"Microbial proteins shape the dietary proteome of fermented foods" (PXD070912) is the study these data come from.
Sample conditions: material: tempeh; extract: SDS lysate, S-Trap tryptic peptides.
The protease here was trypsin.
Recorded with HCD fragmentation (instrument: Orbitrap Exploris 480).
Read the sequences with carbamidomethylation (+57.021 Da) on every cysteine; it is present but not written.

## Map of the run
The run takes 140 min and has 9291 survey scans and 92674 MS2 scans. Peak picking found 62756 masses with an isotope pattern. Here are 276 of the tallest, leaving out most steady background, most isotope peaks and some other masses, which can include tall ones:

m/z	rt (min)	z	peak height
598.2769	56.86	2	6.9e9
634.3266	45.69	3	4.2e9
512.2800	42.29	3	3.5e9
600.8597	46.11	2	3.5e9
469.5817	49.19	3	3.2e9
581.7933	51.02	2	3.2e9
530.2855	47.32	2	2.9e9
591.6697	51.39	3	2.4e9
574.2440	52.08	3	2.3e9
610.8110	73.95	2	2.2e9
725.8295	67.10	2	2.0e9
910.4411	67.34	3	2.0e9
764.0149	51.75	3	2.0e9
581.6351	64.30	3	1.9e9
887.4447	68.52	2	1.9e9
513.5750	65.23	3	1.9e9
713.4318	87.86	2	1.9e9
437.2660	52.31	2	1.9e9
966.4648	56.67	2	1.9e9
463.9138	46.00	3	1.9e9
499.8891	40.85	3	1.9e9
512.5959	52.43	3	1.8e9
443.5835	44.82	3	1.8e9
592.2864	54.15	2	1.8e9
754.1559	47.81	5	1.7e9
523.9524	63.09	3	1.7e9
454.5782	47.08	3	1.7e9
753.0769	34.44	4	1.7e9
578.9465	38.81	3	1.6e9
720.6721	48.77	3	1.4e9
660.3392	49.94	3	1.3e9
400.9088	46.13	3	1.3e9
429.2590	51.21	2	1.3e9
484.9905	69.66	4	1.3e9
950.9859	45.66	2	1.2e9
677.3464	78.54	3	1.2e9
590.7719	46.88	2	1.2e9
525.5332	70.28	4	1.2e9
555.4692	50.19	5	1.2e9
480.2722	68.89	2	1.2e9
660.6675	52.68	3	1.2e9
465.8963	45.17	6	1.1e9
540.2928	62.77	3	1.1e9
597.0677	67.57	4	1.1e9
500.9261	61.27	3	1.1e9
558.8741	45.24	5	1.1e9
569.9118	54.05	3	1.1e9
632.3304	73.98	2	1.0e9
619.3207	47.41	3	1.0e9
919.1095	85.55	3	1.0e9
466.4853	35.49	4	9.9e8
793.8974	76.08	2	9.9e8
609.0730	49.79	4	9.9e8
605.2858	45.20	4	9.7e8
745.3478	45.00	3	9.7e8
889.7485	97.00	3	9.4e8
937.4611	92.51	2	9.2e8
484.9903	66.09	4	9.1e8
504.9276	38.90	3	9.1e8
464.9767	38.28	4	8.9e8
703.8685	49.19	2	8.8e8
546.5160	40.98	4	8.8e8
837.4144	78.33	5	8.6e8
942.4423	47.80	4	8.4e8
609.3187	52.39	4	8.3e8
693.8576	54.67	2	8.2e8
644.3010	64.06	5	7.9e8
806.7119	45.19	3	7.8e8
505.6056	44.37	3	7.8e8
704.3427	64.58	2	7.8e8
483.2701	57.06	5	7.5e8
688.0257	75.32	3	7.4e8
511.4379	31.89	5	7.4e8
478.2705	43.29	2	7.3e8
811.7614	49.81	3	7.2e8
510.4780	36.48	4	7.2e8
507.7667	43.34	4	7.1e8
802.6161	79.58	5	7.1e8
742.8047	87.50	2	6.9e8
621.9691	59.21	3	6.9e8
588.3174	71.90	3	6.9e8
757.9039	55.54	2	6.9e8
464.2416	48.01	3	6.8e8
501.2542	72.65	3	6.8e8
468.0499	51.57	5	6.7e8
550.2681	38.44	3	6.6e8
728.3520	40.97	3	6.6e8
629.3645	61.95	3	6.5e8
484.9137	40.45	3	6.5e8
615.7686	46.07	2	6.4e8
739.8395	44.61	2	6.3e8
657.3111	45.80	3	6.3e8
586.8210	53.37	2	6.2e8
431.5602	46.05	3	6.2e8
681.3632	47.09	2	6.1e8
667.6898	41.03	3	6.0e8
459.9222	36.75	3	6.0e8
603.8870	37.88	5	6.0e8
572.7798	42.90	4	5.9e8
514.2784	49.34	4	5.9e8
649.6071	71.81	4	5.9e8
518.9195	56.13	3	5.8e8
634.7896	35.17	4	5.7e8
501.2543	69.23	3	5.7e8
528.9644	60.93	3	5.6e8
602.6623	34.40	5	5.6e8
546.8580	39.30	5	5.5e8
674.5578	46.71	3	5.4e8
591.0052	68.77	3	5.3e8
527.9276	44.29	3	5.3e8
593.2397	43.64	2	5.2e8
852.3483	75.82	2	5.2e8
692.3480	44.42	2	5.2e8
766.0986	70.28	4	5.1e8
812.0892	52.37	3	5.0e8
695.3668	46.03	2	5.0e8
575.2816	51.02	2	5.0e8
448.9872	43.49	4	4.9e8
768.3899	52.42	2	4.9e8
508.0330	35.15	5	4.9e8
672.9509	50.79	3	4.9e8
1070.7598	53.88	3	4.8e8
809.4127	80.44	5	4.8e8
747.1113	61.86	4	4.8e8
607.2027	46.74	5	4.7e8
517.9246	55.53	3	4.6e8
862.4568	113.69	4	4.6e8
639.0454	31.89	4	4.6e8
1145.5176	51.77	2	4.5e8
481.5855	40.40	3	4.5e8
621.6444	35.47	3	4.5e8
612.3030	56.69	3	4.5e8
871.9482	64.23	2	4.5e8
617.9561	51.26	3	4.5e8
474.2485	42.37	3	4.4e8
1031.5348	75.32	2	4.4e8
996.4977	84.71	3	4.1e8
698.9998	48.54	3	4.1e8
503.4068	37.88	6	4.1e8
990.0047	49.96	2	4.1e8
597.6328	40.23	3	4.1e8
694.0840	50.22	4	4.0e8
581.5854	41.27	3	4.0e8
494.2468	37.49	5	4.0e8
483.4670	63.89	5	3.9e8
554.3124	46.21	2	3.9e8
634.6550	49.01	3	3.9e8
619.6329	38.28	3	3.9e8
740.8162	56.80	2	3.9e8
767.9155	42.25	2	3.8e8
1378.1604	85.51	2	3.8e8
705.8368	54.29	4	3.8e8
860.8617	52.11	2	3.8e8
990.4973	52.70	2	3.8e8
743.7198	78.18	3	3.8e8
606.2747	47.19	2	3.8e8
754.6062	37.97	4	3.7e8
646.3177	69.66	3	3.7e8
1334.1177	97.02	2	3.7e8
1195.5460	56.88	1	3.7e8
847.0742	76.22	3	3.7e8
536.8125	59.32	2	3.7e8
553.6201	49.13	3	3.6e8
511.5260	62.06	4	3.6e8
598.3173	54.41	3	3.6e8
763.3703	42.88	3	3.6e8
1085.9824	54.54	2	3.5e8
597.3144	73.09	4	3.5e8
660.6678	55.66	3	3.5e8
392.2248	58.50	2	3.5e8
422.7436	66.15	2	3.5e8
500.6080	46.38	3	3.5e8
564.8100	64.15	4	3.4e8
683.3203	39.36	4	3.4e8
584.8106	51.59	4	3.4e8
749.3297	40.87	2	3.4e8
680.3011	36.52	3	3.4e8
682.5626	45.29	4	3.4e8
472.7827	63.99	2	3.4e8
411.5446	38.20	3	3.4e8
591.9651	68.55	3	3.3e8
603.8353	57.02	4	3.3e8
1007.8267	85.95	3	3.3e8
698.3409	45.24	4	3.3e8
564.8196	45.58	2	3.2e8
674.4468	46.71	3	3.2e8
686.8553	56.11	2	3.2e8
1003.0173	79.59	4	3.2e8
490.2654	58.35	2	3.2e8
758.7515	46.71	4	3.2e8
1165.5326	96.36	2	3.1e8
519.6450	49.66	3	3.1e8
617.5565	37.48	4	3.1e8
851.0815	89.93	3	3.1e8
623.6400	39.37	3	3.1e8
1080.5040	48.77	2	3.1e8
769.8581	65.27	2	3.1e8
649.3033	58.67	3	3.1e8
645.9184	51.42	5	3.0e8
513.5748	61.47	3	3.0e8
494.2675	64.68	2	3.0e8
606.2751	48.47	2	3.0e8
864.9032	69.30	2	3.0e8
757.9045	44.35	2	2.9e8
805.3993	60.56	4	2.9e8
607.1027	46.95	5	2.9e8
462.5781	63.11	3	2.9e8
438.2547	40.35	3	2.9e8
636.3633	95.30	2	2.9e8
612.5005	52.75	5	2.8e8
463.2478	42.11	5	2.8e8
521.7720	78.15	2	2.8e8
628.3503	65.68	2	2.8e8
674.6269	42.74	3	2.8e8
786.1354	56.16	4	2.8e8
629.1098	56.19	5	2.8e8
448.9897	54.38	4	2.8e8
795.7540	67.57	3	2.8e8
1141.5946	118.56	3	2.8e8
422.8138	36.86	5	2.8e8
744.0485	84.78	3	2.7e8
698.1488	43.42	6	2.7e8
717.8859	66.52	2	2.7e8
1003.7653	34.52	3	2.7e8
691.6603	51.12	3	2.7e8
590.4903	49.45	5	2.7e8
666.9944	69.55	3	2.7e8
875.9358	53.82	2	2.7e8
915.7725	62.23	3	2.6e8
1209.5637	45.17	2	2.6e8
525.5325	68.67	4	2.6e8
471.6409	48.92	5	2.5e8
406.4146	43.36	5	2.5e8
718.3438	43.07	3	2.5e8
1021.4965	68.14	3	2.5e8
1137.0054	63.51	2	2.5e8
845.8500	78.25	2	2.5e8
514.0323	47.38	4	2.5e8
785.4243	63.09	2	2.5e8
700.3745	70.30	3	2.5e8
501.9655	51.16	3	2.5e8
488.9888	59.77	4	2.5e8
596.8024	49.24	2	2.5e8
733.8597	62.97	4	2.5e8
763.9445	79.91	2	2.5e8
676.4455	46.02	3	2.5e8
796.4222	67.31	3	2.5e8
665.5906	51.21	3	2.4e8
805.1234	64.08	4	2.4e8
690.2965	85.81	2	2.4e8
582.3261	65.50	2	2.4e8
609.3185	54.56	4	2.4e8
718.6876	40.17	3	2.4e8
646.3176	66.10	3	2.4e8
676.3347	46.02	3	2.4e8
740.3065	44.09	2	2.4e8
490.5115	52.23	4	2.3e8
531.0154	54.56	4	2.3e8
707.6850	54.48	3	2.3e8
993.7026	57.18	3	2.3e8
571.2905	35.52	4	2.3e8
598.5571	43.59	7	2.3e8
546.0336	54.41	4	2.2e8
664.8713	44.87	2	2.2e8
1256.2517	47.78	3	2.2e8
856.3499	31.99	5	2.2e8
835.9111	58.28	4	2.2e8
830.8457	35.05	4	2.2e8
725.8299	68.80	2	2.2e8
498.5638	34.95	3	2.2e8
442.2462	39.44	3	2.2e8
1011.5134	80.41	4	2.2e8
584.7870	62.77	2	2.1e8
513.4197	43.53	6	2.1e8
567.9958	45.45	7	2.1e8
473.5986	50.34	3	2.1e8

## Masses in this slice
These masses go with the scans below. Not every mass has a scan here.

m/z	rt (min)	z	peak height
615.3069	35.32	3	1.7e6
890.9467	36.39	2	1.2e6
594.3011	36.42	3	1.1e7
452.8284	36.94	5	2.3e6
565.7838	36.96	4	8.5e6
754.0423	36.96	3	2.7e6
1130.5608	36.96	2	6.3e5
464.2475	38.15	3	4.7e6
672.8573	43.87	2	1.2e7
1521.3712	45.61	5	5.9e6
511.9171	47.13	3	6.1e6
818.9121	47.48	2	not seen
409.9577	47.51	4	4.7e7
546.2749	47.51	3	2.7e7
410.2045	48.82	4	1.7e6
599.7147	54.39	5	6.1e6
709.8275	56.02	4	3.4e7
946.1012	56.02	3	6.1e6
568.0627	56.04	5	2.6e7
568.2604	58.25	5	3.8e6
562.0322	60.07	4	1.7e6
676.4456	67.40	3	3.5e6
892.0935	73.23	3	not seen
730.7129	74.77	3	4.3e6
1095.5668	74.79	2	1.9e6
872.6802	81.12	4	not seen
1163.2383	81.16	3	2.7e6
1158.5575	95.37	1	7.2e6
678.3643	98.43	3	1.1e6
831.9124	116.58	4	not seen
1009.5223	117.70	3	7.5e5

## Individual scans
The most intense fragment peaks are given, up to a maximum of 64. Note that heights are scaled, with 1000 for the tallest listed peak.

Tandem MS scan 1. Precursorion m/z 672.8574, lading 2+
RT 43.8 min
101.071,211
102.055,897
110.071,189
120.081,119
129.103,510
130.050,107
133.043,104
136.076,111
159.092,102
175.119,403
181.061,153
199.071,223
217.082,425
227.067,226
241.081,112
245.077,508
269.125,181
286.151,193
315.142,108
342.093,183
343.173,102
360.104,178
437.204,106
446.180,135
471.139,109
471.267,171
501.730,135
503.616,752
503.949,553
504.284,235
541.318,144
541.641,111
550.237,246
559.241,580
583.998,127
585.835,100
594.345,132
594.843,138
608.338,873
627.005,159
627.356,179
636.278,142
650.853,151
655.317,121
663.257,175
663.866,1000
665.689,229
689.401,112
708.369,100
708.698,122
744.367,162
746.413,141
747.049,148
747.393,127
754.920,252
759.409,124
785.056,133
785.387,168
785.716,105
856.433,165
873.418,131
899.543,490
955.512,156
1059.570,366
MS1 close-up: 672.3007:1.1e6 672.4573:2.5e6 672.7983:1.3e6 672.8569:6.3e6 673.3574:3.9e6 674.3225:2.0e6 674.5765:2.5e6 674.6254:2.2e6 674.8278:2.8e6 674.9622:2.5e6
Rank 1: ERCPLTVVQSR 0.99
Marked peaks:
663.866,precursor-H2O 2+
102.055,a1
608.338,y10 2+
899.543,y8
175.119,y1
1059.570,y9
101.071,Q immonium
286.151,b2
269.125,b2-NH3
471.267,y4-H2O
856.433,b7
955.512,b8
446.180,b3
689.401,y6
133.043,C(cam) immonium

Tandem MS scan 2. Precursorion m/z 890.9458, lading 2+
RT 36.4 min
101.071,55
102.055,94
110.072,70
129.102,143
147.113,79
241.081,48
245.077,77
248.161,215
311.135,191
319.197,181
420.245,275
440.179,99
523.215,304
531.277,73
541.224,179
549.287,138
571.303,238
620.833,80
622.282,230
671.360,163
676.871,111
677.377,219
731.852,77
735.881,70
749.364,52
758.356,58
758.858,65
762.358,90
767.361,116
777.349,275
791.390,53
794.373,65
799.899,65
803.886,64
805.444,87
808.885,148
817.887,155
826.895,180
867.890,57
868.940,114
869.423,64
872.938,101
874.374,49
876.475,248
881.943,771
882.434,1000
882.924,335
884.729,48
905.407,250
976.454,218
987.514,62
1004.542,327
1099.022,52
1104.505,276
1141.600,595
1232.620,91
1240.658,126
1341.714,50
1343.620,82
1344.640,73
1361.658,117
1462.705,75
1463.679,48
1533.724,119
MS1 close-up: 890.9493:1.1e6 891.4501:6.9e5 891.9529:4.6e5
Rank 1: (-17.03)-QAQETVHQAQKETATK 0.99
Marked peaks:
882.434,precursor-NH3 2+
881.943,precursor-H2O 2+
1141.600,y10
1004.542,y9
523.215,b5-H2O
1104.505,b10
420.245,y4
777.349,b7
905.407,b8
876.475,y8
571.303,y10 2+
622.282,b6-H2O
677.377,y6
976.454,b9
248.161,y2
311.135,b3
319.197,y3
541.224,b5
671.360,y12 2+
817.887,b15 2+
808.885,b15-H2O 2+
129.102,y1-H2O
549.287,y5
1240.658,y11
1533.724,b14
1361.658,b12
767.361,b14 2+
440.179,b4
102.055,E immonium
1232.620,b11
805.444,y7
1343.620,b12-H2O
620.833,y11 2+
147.113,y1
731.852,b13 2+
1462.705,b13
531.277,y5-H2O
1344.640,b12-NH3
735.881,y13 2+
110.072,H immonium
799.899,y14 2+
758.858,b14-NH3 2+
987.514,y9-NH3
758.356,b14-H2O 2+
101.071,Q immonium
791.390,y14-NH3 2+
1341.714,y12

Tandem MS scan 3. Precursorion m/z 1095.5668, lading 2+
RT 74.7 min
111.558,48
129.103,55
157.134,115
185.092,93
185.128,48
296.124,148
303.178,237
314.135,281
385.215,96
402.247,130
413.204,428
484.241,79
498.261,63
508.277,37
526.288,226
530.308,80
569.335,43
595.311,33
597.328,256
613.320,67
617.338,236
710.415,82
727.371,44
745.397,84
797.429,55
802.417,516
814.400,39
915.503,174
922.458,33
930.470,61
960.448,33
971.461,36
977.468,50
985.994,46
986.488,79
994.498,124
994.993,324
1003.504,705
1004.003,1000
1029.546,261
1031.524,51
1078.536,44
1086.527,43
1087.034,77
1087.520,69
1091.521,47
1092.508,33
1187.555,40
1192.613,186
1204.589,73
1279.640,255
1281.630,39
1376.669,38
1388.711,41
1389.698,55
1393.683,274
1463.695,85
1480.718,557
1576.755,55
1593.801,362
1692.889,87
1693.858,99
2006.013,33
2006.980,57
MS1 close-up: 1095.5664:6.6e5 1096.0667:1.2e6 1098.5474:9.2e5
Rank 1: AIPSEVLSNSYNLGQSQVRQ 0.99
Marked peaks:
1004.003,y18 2+ iso1
1003.504,y18 2+
1480.718,y13
802.417,y7
413.204,internal-PSEV
1593.801,y14
994.993,y18-NH3 2+
314.135,internal-PSE
1393.683,y12
1029.546,y9
597.328,b6
1279.640,y11
303.178,y2
617.338,y5
526.288,internal-PSEVL
1192.613,y10
915.503,y8
296.124,internal-PSE-H2O
402.247,y3
994.498,y18-H2O 2+
157.134,a2
185.092,internal-PS
1692.889,y15
1463.695,y13-NH3
745.397,y6
710.415,b7
530.308,y4
613.320,internal-PSEVLS
498.261,b5
185.128,b2
569.335,a6
1388.711,b13
1376.669,y12-NH3
2006.013,y18

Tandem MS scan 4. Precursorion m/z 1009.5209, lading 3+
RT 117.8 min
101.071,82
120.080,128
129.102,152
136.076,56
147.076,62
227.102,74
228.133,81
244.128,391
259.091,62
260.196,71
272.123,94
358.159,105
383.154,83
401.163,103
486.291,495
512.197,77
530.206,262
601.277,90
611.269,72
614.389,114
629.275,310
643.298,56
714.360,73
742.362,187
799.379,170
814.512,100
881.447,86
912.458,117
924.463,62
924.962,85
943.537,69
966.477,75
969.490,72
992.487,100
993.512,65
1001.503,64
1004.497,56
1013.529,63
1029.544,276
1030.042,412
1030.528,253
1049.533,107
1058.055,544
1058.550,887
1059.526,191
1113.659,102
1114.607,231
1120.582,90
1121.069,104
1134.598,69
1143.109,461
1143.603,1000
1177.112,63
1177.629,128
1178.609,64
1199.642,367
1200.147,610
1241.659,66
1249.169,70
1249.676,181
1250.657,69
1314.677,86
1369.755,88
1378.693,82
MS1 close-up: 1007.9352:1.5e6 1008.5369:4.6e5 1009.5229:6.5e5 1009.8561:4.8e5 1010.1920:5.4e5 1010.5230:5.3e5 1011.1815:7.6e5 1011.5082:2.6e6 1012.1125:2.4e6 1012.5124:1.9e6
Rank 1: N(+0.98)GVEEVLGLGPLSDFEQQGLESLKPELK 0.98
Marked peaks:
1143.603,y21 2+ iso1
1058.550,y19 2+ iso1
1200.147,y22 2+ iso1
1058.055,y19 2+
486.291,y4
1143.109,y21 2+
1030.042,y18 2+ iso1
244.128,a3
1199.642,y22 2+
629.275,b6
1029.544,y18 2+
530.206,b5
1114.607,y20 2+
742.362,b7
1249.676,y23 2+ iso1
799.379,b8
129.102,y1-H2O
120.080,F immonium
912.458,b9
614.389,y5
1049.533,b11-NH3
358.159,internal-VEE
401.163,b4
1113.659,y10
814.512,y7
272.123,b3
601.277,a6
1369.755,y12
924.962,y16 2+ iso1
383.154,b4-H2O
101.071,Q immonium
228.133,internal-GLG
512.197,b5-H2O
227.102,internal-PE
714.360,a7
969.490,b10
611.269,b6-H2O
260.196,y2
1249.169,y23 2+
1134.598,y21-NH3 2+
943.537,y8
924.463,y16 2+
259.091,internal-EE

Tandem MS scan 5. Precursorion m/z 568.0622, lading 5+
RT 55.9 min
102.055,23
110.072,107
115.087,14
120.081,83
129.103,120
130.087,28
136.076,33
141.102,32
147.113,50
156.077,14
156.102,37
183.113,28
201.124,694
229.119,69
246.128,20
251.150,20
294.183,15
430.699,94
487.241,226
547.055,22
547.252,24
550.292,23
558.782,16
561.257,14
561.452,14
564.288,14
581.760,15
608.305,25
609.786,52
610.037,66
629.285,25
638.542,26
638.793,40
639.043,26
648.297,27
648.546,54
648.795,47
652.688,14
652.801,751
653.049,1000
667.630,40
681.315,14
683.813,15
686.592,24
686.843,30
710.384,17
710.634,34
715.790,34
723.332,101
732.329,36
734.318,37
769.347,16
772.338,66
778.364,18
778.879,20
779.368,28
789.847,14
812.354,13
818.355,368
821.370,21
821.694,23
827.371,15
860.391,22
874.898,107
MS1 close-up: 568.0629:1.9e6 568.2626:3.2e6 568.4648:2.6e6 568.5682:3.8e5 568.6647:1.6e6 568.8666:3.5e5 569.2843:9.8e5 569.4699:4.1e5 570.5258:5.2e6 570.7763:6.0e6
Rank 1: DIGDINRTNERDEGYDLHDEANFK 0.90
Marked peaks:
201.124,a2
487.241,y8 2+
129.103,y1-H2O
874.898,b15 2+
110.072,H immonium
723.332,y6
430.699,y7 2+
120.081,F immonium
229.119,b2
147.113,y1
136.076,Y immonium
130.087,y1-NH3
608.305,y5
102.055,E immonium
860.391,y7
294.183,y2

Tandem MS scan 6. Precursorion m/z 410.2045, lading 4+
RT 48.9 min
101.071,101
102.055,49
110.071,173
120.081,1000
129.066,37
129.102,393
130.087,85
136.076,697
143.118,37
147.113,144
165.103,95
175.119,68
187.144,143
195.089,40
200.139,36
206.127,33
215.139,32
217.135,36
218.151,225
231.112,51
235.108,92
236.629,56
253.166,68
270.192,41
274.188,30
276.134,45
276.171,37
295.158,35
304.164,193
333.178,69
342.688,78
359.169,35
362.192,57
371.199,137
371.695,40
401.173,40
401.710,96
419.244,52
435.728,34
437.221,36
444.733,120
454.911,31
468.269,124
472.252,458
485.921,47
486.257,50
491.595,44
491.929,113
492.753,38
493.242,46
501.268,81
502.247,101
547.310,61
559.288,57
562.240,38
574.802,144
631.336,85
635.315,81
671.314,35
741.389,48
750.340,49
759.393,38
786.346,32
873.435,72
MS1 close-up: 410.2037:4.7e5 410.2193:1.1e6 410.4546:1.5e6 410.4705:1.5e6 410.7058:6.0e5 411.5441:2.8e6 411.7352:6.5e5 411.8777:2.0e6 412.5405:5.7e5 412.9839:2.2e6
Rank 1: LRSDYDFGHTLN(+0.98)AK 0.99
Marked peaks:
120.081,F immonium
136.076,Y immonium
472.252,b4
129.102,y1-H2O
218.151,y2
110.071,H immonium
147.113,y1
187.144,internal-TL-CO
371.199,y7 2+
444.733,y8 2+
502.247,y9 2+
130.087,y1-NH3
635.315,b5
342.688,y6 2+
333.178,y3
253.166,b2-NH3
547.310,y5
362.192,y7-H2O 2+
236.629,b4 2+
750.340,b6
741.389,y7
493.242,y9-H2O 2+
270.192,b2
195.089,internal-GH
200.139,y2-H2O
359.169,internal-RSD
435.728,y8-H2O 2+
215.139,internal-TL

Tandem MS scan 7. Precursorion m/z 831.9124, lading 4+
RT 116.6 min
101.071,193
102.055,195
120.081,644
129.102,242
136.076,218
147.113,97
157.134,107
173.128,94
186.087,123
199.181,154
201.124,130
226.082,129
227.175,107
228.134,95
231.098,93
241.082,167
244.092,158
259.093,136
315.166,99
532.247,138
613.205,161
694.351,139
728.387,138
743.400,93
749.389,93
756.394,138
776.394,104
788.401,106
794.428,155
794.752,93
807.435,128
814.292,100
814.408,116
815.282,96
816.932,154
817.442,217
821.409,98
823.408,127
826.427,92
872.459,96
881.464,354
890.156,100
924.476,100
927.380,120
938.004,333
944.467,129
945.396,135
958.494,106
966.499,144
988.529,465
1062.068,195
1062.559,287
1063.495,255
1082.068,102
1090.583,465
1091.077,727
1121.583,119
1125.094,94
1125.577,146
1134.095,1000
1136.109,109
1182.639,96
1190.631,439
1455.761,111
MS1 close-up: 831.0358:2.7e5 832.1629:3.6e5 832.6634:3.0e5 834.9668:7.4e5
Rank 1: EEENEGGSILSGFTLEFLEHAFSVDKQIAK 0.90
Marked peaks:
1134.095,y20 2+
1091.077,y19 2+ iso1
120.081,F immonium
988.529,y17 2+
1090.583,y19 2+
1190.631,y21 2+
881.464,y15 2+
938.004,y16 2+
129.102,y1-H2O
817.442,y14 2+ iso1
102.055,a1
1062.068,y18 2+
101.071,Q immonium
241.082,b2-H2O
613.205,b5-H2O
244.092,internal-EN
199.181,internal-IL-CO
816.932,y14 2+
1125.577,y20-NH3 2+
756.394,y20 3+
259.093,b2
201.124,y2-NH3
226.082,internal-EN-H2O
927.380,b9-H2O
227.175,internal-IL
1082.068,y19-NH3 2+
814.292,b8-H2O
315.166,internal-GGSI
147.113,y1
872.459,y15-H2O 2+
1125.094,y20-H2O 2+
743.400,y13 2+
231.098,a2

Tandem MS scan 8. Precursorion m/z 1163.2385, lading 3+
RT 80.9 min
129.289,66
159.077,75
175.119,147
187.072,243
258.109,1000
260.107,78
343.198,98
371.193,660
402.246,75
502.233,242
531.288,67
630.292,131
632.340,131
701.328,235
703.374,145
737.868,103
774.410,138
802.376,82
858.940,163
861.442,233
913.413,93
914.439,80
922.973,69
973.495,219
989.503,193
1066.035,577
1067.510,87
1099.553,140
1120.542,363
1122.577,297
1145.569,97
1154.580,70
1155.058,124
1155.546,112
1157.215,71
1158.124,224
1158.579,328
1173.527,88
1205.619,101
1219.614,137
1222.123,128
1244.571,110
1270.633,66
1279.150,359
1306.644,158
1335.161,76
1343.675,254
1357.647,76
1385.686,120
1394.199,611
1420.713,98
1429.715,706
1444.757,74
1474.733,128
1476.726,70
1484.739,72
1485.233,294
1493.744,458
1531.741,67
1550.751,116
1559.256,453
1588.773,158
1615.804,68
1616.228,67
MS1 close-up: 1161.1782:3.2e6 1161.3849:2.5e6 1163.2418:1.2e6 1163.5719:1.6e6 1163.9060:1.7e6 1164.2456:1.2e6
Rank 1: DAALMQATENQALGQTQKGGPASVMQSAATENLR 0.99
Marked peaks:
258.109,b3
1429.715,y28 2+
371.193,b4
1394.199,y27 2+
1066.035,y21 2+
1493.744,y29 2+
1559.256,y30 2+
1120.542,y10
1279.150,y25 2+
1122.577,y22 2+
1485.233,y29-NH3 2+
1343.675,y26 2+
187.072,b2
502.233,b5
701.328,b7
861.442,y8
973.495,y19 2+
989.503,y9
858.940,y17 2+
1588.773,y16
1306.644,y12
175.119,y1
703.374,y6
774.410,y7
1219.614,y11
630.292,b6
632.340,y5
1222.123,y24 2+
1474.733,y14
1385.686,y27-NH3 2+
1550.751,y30-NH3 2+
1244.571,b12
737.868,y14 2+
1420.713,y28-H2O 2+
343.198,a4
913.413,b9-H2O
1173.527,b11
802.376,b8
260.107,internal-MQ
1335.161,y26-NH3 2+
1357.647,b13
159.077,a2
402.246,y3
1484.739,y29-H2O 2+
922.973,y18 2+
1615.804,y31 2+
531.288,y4
1531.741,y15
1270.633,y25-NH3 2+

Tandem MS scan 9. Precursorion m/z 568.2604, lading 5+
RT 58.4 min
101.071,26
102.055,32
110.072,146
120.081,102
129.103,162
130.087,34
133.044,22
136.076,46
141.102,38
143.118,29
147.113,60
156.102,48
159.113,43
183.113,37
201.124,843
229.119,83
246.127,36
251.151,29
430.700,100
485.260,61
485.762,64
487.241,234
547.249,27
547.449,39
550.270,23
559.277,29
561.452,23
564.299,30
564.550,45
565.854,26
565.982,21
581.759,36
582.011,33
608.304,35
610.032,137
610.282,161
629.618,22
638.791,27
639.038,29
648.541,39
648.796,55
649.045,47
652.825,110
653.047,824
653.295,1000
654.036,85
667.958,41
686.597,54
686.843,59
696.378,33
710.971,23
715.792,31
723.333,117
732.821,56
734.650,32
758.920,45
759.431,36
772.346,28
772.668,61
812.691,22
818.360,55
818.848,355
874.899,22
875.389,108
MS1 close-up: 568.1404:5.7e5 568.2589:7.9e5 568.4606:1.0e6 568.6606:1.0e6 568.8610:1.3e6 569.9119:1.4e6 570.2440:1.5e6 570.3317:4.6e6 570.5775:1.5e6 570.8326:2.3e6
Rank 1: DIGDIN(+0.98)RTNERDEGYDLHDEANFK 0.20; DIGDINRTN(+0.98)ERDEGYDLHDEANFK 0.15; DIGDINRTNERDEGYDLHDEANFK picked at isotope +1 0.05; anything else 0.60
Marked peaks for the first candidate:
201.124,a2
487.241,y8 2+
129.103,y1-H2O
110.072,H immonium
723.333,y6
875.389,b15 2+
120.081,F immonium
430.700,y7 2+
229.119,b2
147.113,y1
136.076,Y immonium
608.304,y5
130.087,y1-NH3
102.055,E immonium

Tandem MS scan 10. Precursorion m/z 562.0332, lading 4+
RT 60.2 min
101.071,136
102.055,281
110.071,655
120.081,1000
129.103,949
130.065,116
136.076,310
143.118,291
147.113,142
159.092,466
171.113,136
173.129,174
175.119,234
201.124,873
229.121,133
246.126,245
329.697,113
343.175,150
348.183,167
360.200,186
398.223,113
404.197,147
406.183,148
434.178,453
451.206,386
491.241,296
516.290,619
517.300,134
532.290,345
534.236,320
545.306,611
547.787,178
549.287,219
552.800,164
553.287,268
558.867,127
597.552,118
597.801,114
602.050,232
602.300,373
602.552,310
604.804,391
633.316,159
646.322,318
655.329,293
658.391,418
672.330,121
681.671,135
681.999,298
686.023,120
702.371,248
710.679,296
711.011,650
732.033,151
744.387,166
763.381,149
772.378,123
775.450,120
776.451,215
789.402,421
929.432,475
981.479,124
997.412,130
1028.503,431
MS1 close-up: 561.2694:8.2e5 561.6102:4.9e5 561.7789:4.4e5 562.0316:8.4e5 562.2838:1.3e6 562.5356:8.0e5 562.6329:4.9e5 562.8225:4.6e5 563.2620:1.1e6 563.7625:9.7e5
Rank 1: LTGRHETADINTFSWGVANR 0.90
Marked peaks:
120.081,F immonium
110.071,H immonium
516.290,y5
159.092,W immonium
789.402,y7
604.804,b11 2+
646.322,b12-H2O 2+
491.241,b9 2+
655.329,b12 2+
102.055,E immonium
702.371,y6
175.119,y1
360.200,y3
547.787,b10 2+
343.175,y3-NH3
763.381,b14-H2O 2+
981.479,b9
772.378,b14 2+
Probable co-eluting peptide: AVTREDAEGVIGAELR (3+), giving b2 171.113, y5 545.306, y6 658.391, b6 672.330, b9 929.432, b10 1028.503

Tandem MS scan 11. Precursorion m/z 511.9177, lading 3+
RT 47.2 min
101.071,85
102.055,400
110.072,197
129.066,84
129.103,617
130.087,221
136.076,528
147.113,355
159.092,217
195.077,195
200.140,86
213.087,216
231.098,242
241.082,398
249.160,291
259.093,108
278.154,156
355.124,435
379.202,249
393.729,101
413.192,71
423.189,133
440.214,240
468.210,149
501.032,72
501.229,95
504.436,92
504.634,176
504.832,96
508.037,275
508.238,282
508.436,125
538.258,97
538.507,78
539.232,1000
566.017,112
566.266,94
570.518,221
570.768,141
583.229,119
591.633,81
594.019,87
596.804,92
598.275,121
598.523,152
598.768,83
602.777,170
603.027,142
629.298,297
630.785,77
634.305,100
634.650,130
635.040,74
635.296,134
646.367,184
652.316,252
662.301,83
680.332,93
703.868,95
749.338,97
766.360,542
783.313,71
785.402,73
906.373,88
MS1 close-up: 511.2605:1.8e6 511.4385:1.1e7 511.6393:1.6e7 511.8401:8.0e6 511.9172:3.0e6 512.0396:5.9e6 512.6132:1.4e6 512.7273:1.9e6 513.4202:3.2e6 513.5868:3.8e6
Rank 1: YLSGEAQHVEWSK 0.90
Marked peaks:
129.103,y1-H2O
136.076,Y immonium
102.055,E immonium
147.113,y1
629.298,y11 2+
249.160,a2
130.087,y1-NH3
159.092,W immonium
110.072,H immonium
749.338,b7
101.071,Q immonium
785.402,y6

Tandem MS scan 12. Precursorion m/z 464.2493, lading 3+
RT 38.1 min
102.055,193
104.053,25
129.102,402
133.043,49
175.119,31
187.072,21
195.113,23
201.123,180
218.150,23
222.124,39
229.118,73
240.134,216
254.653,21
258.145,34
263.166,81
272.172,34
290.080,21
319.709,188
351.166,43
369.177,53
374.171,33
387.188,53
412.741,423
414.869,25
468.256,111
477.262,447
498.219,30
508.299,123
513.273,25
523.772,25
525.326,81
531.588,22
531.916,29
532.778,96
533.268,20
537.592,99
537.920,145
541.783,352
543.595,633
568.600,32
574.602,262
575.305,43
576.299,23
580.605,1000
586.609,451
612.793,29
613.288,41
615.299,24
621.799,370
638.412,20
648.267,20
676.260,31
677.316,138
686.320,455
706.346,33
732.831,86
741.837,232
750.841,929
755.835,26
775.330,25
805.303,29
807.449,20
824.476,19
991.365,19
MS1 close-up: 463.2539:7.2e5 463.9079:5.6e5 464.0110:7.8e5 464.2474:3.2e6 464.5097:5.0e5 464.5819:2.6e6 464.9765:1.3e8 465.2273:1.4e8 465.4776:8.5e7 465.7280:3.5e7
Rank 1: KKVEAEMDLEAK 0.90
Marked peaks:
129.102,b2 2+
102.055,E immonium
201.123,y2-NH3
575.305,y5
706.346,y6
104.053,M immonium
218.150,y2

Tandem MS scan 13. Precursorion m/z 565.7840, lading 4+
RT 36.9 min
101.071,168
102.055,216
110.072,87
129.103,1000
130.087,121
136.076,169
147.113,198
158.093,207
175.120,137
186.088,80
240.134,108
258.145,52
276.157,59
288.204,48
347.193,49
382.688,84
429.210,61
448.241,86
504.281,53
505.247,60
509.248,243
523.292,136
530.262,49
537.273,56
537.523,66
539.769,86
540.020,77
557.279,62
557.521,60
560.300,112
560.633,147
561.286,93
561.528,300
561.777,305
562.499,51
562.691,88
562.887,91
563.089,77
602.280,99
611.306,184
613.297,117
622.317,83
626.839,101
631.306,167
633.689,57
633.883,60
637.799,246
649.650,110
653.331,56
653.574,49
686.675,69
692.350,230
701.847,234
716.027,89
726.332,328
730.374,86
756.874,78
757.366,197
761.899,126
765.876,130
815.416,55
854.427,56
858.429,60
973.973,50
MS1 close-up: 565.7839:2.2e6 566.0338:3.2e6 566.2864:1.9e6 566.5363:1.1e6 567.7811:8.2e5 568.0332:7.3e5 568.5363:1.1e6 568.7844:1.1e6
Rank 1: NAKDTTVQKAGEYKDYTAEK 0.99
Marked peaks:
129.103,y1-H2O
726.332,y6
561.777,precursor-NH3 4+ iso1
561.528,precursor-NH3 4+
637.799,y11 2+
509.248,y8 2+
701.847,y12 2+
692.350,y18 3+
102.055,E immonium
158.093,a2
147.113,y1
757.366,y13-NH3 2+
611.306,y5
136.076,Y immonium
101.071,Q immonium
631.306,b6
765.876,y13 2+
130.087,y1-NH3
613.297,b6-H2O
649.650,y17 3+
602.280,y10 2+
561.286,precursor-H2O 4+
716.027,y19 3+
448.241,y4
730.374,b7
622.317,b12 2+
186.088,b2
756.874,y13-H2O 2+
537.523,y19 4+ iso1
429.210,b4
858.429,b8
276.157,y2
537.273,y19 4+
854.427,y7
815.416,y14 2+
258.145,y2-H2O
973.973,y17 2+
347.193,y3
530.262,b5

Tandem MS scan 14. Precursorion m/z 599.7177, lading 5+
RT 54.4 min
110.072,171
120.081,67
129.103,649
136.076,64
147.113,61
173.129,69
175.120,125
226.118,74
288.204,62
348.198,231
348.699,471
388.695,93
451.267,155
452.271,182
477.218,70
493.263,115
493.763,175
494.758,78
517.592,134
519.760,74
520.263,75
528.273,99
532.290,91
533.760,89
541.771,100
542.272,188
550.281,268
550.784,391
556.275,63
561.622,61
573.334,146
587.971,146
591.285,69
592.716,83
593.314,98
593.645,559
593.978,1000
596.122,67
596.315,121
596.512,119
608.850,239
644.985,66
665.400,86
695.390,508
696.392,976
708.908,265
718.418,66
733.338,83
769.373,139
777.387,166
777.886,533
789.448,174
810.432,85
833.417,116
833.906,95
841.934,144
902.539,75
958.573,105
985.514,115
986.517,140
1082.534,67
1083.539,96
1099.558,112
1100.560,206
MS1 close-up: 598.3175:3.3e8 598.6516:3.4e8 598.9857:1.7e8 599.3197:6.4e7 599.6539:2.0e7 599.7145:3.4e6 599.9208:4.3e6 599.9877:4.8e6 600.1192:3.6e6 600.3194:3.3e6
Rank 1: HQEENKGNDKPSTISLATAAIADKAVSAK 0.90
Marked peaks:
129.103,y1-H2O
708.908,y15 2+
608.850,y13 2+
789.448,y8
110.072,H immonium
573.334,y12 2+
596.315,precursor-NH3 5+
596.512,precursor-NH3 5+ iso1
665.400,y14 2+
733.338,b13 2+
902.539,y9
596.122,precursor-H2O 5+
718.418,y7
147.113,y1

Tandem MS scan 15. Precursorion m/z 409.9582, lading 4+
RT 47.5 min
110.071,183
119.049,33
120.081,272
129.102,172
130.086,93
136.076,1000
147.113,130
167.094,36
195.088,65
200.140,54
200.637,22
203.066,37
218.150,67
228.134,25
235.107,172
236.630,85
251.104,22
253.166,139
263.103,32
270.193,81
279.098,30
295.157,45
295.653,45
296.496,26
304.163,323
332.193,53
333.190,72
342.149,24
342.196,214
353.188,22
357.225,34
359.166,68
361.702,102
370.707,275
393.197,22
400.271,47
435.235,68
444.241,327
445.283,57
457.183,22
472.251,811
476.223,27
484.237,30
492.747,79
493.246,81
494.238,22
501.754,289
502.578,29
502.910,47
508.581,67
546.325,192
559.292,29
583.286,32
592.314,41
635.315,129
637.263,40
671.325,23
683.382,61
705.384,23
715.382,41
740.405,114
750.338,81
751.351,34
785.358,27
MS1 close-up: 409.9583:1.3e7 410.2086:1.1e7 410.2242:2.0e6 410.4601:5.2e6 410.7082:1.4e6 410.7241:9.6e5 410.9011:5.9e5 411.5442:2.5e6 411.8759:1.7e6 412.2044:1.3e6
Compared with scan 6, the neutral mass is about 0.99 Da lighter. Shared peaks include that scan's b2, b4, b4 2+, b5, b6, y1 and y2. Shifted by that mass, divided by the ion's charge: scan 6's y3 to 332.193, y5 to 546.325, y6 2+ to 342.196, y7 to 740.405, y7 2+ to 370.707.
Rank 1: LRSDYDFGHTLNAK 0.99
Marked peaks:
136.076,Y immonium
472.251,b4
444.241,y8 2+
501.754,y9 2+
370.707,y7 2+
120.081,F immonium
342.196,y6 2+
546.325,y5
110.071,H immonium
235.107,internal-DF-CO
129.102,y1-H2O
253.166,b2-NH3
147.113,y1
635.315,b5
740.405,y7
361.702,y7-H2O 2+
130.086,y1-NH3
236.630,b4 2+
270.193,b2
493.246,y9-H2O 2+ iso1
750.338,b6
492.747,y9-H2O 2+
333.190,y6-H2O 2+
435.235,y8-H2O 2+
359.166,internal-RSD
508.581,y13 3+
218.150,y2
195.088,internal-GH
683.382,y6
200.140,y2-H2O
332.193,y3
203.066,internal-SD
167.094,internal-GH-CO
357.225,b3
583.286,y10 2+
263.103,internal-DF
279.098,internal-DY
296.496,y8 3+
228.134,internal-LN
457.183,internal-DFGH
251.104,internal-DY-CO

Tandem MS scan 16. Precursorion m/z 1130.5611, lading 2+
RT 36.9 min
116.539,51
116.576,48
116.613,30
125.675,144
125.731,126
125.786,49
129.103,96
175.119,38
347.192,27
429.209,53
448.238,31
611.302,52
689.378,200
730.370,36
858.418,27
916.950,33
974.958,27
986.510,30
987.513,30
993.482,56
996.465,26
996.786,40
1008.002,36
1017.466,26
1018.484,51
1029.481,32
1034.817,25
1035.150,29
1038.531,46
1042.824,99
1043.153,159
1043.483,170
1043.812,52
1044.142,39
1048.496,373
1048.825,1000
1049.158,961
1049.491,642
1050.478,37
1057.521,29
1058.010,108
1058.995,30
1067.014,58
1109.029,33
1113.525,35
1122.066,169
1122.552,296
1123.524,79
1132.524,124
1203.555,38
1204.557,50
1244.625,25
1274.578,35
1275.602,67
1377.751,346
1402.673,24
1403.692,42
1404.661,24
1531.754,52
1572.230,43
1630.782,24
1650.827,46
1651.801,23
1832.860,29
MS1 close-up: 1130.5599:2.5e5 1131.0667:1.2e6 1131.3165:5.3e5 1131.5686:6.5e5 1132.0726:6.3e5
Same neutral mass as scan 13, in a different charge state and at about the same time. Recurring here: scan 13's b4, b7, b8, y3, y4 and y5.
Rank 1: NAKDTTVQKAGEYKDYTAEK 0.90
Marked peaks:
1048.496,b19-H2O 2+
1122.066,precursor-NH3 2+
129.103,y1-H2O
429.209,b4
611.302,y5
1204.557,y10 iso1
1203.555,y10
730.370,b7
1274.578,y11
448.238,y4
987.513,b9 iso1
986.510,b9
1057.521,b19 2+
347.192,y3
858.418,b8
1402.673,y12

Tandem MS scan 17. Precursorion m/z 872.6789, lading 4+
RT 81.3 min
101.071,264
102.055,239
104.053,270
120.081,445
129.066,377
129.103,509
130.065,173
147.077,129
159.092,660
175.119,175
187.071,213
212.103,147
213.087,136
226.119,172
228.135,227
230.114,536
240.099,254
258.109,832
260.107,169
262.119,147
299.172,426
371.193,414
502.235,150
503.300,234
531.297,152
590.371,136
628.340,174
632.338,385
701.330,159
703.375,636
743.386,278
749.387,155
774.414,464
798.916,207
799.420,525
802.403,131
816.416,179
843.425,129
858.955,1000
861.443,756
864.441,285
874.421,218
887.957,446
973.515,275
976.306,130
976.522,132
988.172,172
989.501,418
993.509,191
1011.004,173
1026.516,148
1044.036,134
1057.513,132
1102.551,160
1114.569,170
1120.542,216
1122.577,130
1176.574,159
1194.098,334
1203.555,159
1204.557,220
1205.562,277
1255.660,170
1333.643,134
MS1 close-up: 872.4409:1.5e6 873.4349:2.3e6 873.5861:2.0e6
The same neutral mass as scan 8, at another charge and at about the same time. Recurring here: scan 8's y1, y5, y6, y7, y8, y9, y10 and y22 2+.
Rank 1: DAALMQATENQALGQTQKGGPASVMQSAATENLR 0.90
Marked peaks:
258.109,b3
861.443,y8
703.375,y6
230.114,a3
774.414,y7
299.172,internal-LGQ
989.501,y9
371.193,b4
632.338,y5
104.053,M immonium
101.071,Q immonium
240.099,b3-H2O
102.055,E immonium
228.135,internal-NL
1120.542,y10
187.071,b2
175.119,y1
226.119,internal-GPA
260.107,internal-MQ
701.330,b7
502.235,b5
212.103,internal-GGP
1057.513,y21-NH3 2+
1122.577,y22 2+
843.425,y8-H2O

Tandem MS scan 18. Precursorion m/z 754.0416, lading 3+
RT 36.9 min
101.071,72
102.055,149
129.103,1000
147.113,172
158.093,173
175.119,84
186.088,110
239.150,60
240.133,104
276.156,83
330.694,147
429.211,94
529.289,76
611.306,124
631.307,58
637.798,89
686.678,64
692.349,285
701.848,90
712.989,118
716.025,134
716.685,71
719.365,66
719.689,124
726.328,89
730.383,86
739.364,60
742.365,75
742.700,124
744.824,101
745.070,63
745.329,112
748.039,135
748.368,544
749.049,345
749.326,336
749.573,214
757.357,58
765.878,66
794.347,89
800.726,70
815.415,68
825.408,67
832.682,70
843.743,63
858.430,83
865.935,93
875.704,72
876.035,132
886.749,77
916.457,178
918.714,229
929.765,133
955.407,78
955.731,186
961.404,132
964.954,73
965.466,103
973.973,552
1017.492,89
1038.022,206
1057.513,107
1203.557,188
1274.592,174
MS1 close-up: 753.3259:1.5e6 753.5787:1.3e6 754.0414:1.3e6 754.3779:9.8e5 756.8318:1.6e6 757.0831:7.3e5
The same neutral mass as scan 13, in a different charge state and at about the same time. The peaks in common include that scan's y6, y11 2+, y12 2+, y13 2+, y14 2+, y17 2+, y18 3+ and y19 3+.
Rank 1: NAKDTTVQKAGEYKDYTAEK 0.99
Marked peaks:
129.103,y1-H2O
973.973,y17 2+
748.368,precursor-NH3 3+
692.349,y18 3+
1038.022,y18 2+
1203.557,y10
916.457,y16 2+
1274.592,y11
158.093,a2
147.113,y1
102.055,E immonium
748.039,precursor-H2O 3+
716.025,y19 3+
611.306,y5
186.088,b2
1057.513,b19 2+
965.466,y17-NH3 2+
429.211,b4
865.935,y15 2+
701.848,y12 2+
726.328,y6
1017.492,y8
637.798,y11 2+
276.156,y2
858.430,b8
529.289,b10 2+
101.071,Q immonium
815.415,y14 2+
825.408,b15 2+
765.878,y13 2+
631.307,b6
757.357,y13-NH3 2+

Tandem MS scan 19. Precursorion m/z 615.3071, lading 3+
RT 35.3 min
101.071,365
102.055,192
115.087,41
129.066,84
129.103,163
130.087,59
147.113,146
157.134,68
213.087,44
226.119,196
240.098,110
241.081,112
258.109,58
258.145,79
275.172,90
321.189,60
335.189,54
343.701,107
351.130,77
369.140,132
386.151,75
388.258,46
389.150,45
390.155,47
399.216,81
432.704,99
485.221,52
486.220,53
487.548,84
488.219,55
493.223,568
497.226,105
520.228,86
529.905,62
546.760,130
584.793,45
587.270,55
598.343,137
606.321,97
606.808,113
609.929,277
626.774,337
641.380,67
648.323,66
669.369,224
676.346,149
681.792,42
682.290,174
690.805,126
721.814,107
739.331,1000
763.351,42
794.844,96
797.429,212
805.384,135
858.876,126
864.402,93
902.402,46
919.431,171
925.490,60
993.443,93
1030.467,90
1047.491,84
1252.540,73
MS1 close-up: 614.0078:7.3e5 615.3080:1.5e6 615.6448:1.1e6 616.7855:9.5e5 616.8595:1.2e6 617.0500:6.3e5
Rank 1: ALREQAQQNECQIQK 0.99
Marked peaks:
101.071,Q immonium
669.369,b6
797.429,b7
102.055,E immonium
919.431,y7
129.103,y1-H2O
676.346,y5
147.113,y1
805.384,y6
1030.467,y8-NH3
275.172,y2
1047.491,y8
399.216,b7 2+
258.145,y2-NH3
157.134,a2
925.490,b8
130.087,y1-NH3
335.189,b6 2+
902.402,y7-NH3
388.258,y3
584.793,b10 2+

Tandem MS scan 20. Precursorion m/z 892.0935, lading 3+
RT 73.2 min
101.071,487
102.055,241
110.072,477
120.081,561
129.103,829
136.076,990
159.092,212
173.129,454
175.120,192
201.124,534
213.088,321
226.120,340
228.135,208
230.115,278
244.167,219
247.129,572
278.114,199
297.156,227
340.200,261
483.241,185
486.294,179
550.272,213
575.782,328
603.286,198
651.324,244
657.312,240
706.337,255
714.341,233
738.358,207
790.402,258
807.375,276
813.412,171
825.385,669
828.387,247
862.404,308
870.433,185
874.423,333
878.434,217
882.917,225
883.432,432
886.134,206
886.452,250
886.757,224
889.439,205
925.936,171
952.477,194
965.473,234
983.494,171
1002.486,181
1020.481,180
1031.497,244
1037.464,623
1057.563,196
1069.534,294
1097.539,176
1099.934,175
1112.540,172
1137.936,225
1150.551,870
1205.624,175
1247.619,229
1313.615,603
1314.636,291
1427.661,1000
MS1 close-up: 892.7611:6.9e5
Rank 1: HNIGQTSSPDIYNPQAGSVTTATSLD 0.90
Marked peaks:
1427.661,b13
136.076,Y immonium
1150.551,b11
825.385,b8
1037.464,b10
1313.615,b12
247.129,y2
201.124,internal-VT
101.071,Q immonium
110.072,H immonium
173.129,internal-VT-CO
226.120,internal-PQ
575.782,b11 2+
213.088,internal-PD
862.404,b16 2+
230.115,internal-QT
807.375,b8-H2O
651.324,b6
657.312,b12 2+
714.341,b13 2+
1247.619,y13
297.156,internal-PQA
550.272,b5
228.135,internal-NI
738.358,b7
278.114,internal-YN
925.936,b18-NH3 2+

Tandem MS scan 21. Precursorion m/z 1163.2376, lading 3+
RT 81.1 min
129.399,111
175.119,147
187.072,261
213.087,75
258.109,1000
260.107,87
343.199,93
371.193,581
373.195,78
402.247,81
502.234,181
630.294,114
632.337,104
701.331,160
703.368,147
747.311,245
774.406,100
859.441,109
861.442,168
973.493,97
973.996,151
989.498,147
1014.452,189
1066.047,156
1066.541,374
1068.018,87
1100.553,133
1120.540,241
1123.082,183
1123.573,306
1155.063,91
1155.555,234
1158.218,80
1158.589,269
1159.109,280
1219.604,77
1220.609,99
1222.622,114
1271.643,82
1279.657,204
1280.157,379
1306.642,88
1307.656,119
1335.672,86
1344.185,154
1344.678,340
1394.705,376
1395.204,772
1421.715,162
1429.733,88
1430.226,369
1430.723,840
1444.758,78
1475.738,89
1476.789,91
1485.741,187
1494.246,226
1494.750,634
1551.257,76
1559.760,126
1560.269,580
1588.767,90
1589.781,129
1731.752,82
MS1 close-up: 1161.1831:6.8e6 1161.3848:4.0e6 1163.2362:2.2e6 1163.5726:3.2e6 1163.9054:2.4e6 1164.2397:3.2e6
Same precursor as scan 8 and at about the same time. Recurring here: that scan's y8, y9, y10, y11, y12, y16, y19 2+ and y21 2+.
Rank 1: DAALMQATENQALGQTQKGGPASVMQSAATENLR 0.99
Marked peaks:
258.109,b3
371.193,b4
1066.541,y21 2+ iso1
187.072,b2
1120.540,y10
502.234,b5
861.442,y8
701.331,b7
1066.047,y21 2+
973.996,y19 2+ iso1
703.368,y6
989.498,y9
175.119,y1
1589.781,y16 iso1
1307.656,y12 iso1
630.294,b6
632.337,y5
774.406,y7
1220.609,y11 iso1
973.493,y19 2+
343.199,a4
1588.767,y16
1306.642,y12
402.247,y3
1219.604,y11

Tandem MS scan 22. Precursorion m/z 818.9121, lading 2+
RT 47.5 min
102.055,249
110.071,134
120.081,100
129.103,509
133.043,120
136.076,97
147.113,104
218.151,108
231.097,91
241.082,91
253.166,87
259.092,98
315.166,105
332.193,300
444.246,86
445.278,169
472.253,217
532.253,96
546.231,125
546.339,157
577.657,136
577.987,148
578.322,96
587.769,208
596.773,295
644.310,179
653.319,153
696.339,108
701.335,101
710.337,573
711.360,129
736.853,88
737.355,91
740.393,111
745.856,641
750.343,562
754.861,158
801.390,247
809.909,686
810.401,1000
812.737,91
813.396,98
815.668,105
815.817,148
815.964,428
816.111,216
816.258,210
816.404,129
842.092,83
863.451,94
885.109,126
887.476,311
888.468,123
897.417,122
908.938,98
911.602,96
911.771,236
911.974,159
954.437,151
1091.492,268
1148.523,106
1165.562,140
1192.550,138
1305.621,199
The same neutral mass as scan 15, at another charge and at about the same time. Shared peaks include that scan's b4, b6, y1, y2, y3 and y8 2+.
Rank 1: LRSDYDFGHTLNAK 0.99
Marked peaks:
810.401,precursor-NH3 2+
809.909,precursor-H2O 2+
745.856,b13 2+
710.337,b12 2+
750.343,b6
129.103,y1-H2O
887.476,y8
332.193,y3
596.773,b10 2+
1091.492,b9
472.253,b4
587.769,b10-H2O 2+
1305.621,b11
644.310,b11-H2O 2+
445.278,y4
653.319,b11 2+
954.437,b8
1165.562,y10
1192.550,b10
110.071,H immonium
897.417,b7
218.151,y2
315.166,y3-NH3
147.113,y1
701.335,b12-H2O 2+
120.081,F immonium
136.076,Y immonium
737.355,b13-H2O 2+ iso1
736.853,b13-H2O 2+
253.166,b2-NH3
444.246,y8 2+

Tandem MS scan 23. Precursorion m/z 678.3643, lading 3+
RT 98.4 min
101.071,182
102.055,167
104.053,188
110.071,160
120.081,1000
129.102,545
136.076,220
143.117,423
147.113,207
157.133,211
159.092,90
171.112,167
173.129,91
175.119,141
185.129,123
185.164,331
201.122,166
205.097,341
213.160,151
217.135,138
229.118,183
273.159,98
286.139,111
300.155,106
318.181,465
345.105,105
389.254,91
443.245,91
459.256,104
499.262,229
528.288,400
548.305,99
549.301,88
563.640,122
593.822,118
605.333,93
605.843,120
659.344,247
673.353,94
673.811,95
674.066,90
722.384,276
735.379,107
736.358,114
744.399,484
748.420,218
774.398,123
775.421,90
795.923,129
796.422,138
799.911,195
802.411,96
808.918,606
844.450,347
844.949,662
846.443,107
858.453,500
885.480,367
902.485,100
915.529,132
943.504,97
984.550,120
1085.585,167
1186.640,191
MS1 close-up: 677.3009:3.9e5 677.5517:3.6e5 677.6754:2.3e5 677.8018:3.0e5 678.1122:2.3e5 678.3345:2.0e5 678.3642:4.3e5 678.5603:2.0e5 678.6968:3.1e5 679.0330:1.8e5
Rank 1: FGIVEGLMTTVHSITATQK 0.99
Marked peaks:
120.081,F immonium
808.918,y15 2+
129.102,y1-H2O
858.453,y16 2+
744.399,y14 2+
318.181,b3
143.117,internal-GI-CO
885.480,y8
205.097,b2
185.164,internal-IV-CO
659.344,y12 2+
748.420,y7
147.113,y1
799.911,y15-H2O 2+
1186.640,y11
104.053,M immonium
229.118,internal-VE
101.071,Q immonium
171.112,internal-GI
1085.585,y10
102.055,E immonium
201.122,internal-TV
110.071,H immonium
213.160,internal-IV
984.550,y9
593.822,y11 2+
286.139,internal-VEG
300.155,internal-EGL
548.305,y5
943.504,y18 2+
443.245,y8 2+
173.129,internal-TV-CO

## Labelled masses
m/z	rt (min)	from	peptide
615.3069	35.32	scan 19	ALREQAQQNECQIQK
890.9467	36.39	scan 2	(-17.03)-QAQETVHQAQKETATK
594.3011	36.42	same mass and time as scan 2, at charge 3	(-17.03)-QAQETVHQAQKETATK
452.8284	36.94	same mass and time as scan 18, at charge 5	NAKDTTVQKAGEYKDYTAEK
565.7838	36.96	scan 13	NAKDTTVQKAGEYKDYTAEK
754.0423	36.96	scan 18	NAKDTTVQKAGEYKDYTAEK
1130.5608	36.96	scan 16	NAKDTTVQKAGEYKDYTAEK
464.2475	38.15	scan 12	KKVEAEMDLEAK
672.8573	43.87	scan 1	ERCPLTVVQSR
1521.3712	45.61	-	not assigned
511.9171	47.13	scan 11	YLSGEAQHVEWSK
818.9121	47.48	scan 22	LRSDYDFGHTLNAK
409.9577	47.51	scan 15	LRSDYDFGHTLNAK
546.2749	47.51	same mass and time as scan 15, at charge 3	LRSDYDFGHTLNAK
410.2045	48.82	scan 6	LRSDYDFGHTLN(+0.98)AK
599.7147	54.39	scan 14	HQEENKGNDKPSTISLATAAIADKAVSAK
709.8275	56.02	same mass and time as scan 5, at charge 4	DIGDINRTNERDEGYDLHDEANFK
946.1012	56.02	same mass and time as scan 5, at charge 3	DIGDINRTNERDEGYDLHDEANFK
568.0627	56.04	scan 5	DIGDINRTNERDEGYDLHDEANFK
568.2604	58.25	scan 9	DIGDIN(+0.98)RTNERDEGYDLHDEANFK (only a guess)
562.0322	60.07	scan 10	LTGRHETADINTFSWGVANR
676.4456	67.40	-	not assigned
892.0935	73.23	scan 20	HNIGQTSSPDIYNPQAGSVTTATSLD
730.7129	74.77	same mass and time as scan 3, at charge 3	AIPSEVLSNSYNLGQSQVRQ
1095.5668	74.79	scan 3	AIPSEVLSNSYNLGQSQVRQ
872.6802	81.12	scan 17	DAALMQATENQALGQTQKGGPASVMQSAATENLR
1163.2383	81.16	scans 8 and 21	DAALMQATENQALGQTQKGGPASVMQSAATENLR
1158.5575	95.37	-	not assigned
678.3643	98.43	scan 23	FGIVEGLMTTVHSITATQK
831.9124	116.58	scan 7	EEENEGGSILSGFTLEFLEHAFSVDKQIAK
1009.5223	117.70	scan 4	N(+0.98)GVEEVLGLGPLSDFEQQGLESLKPELK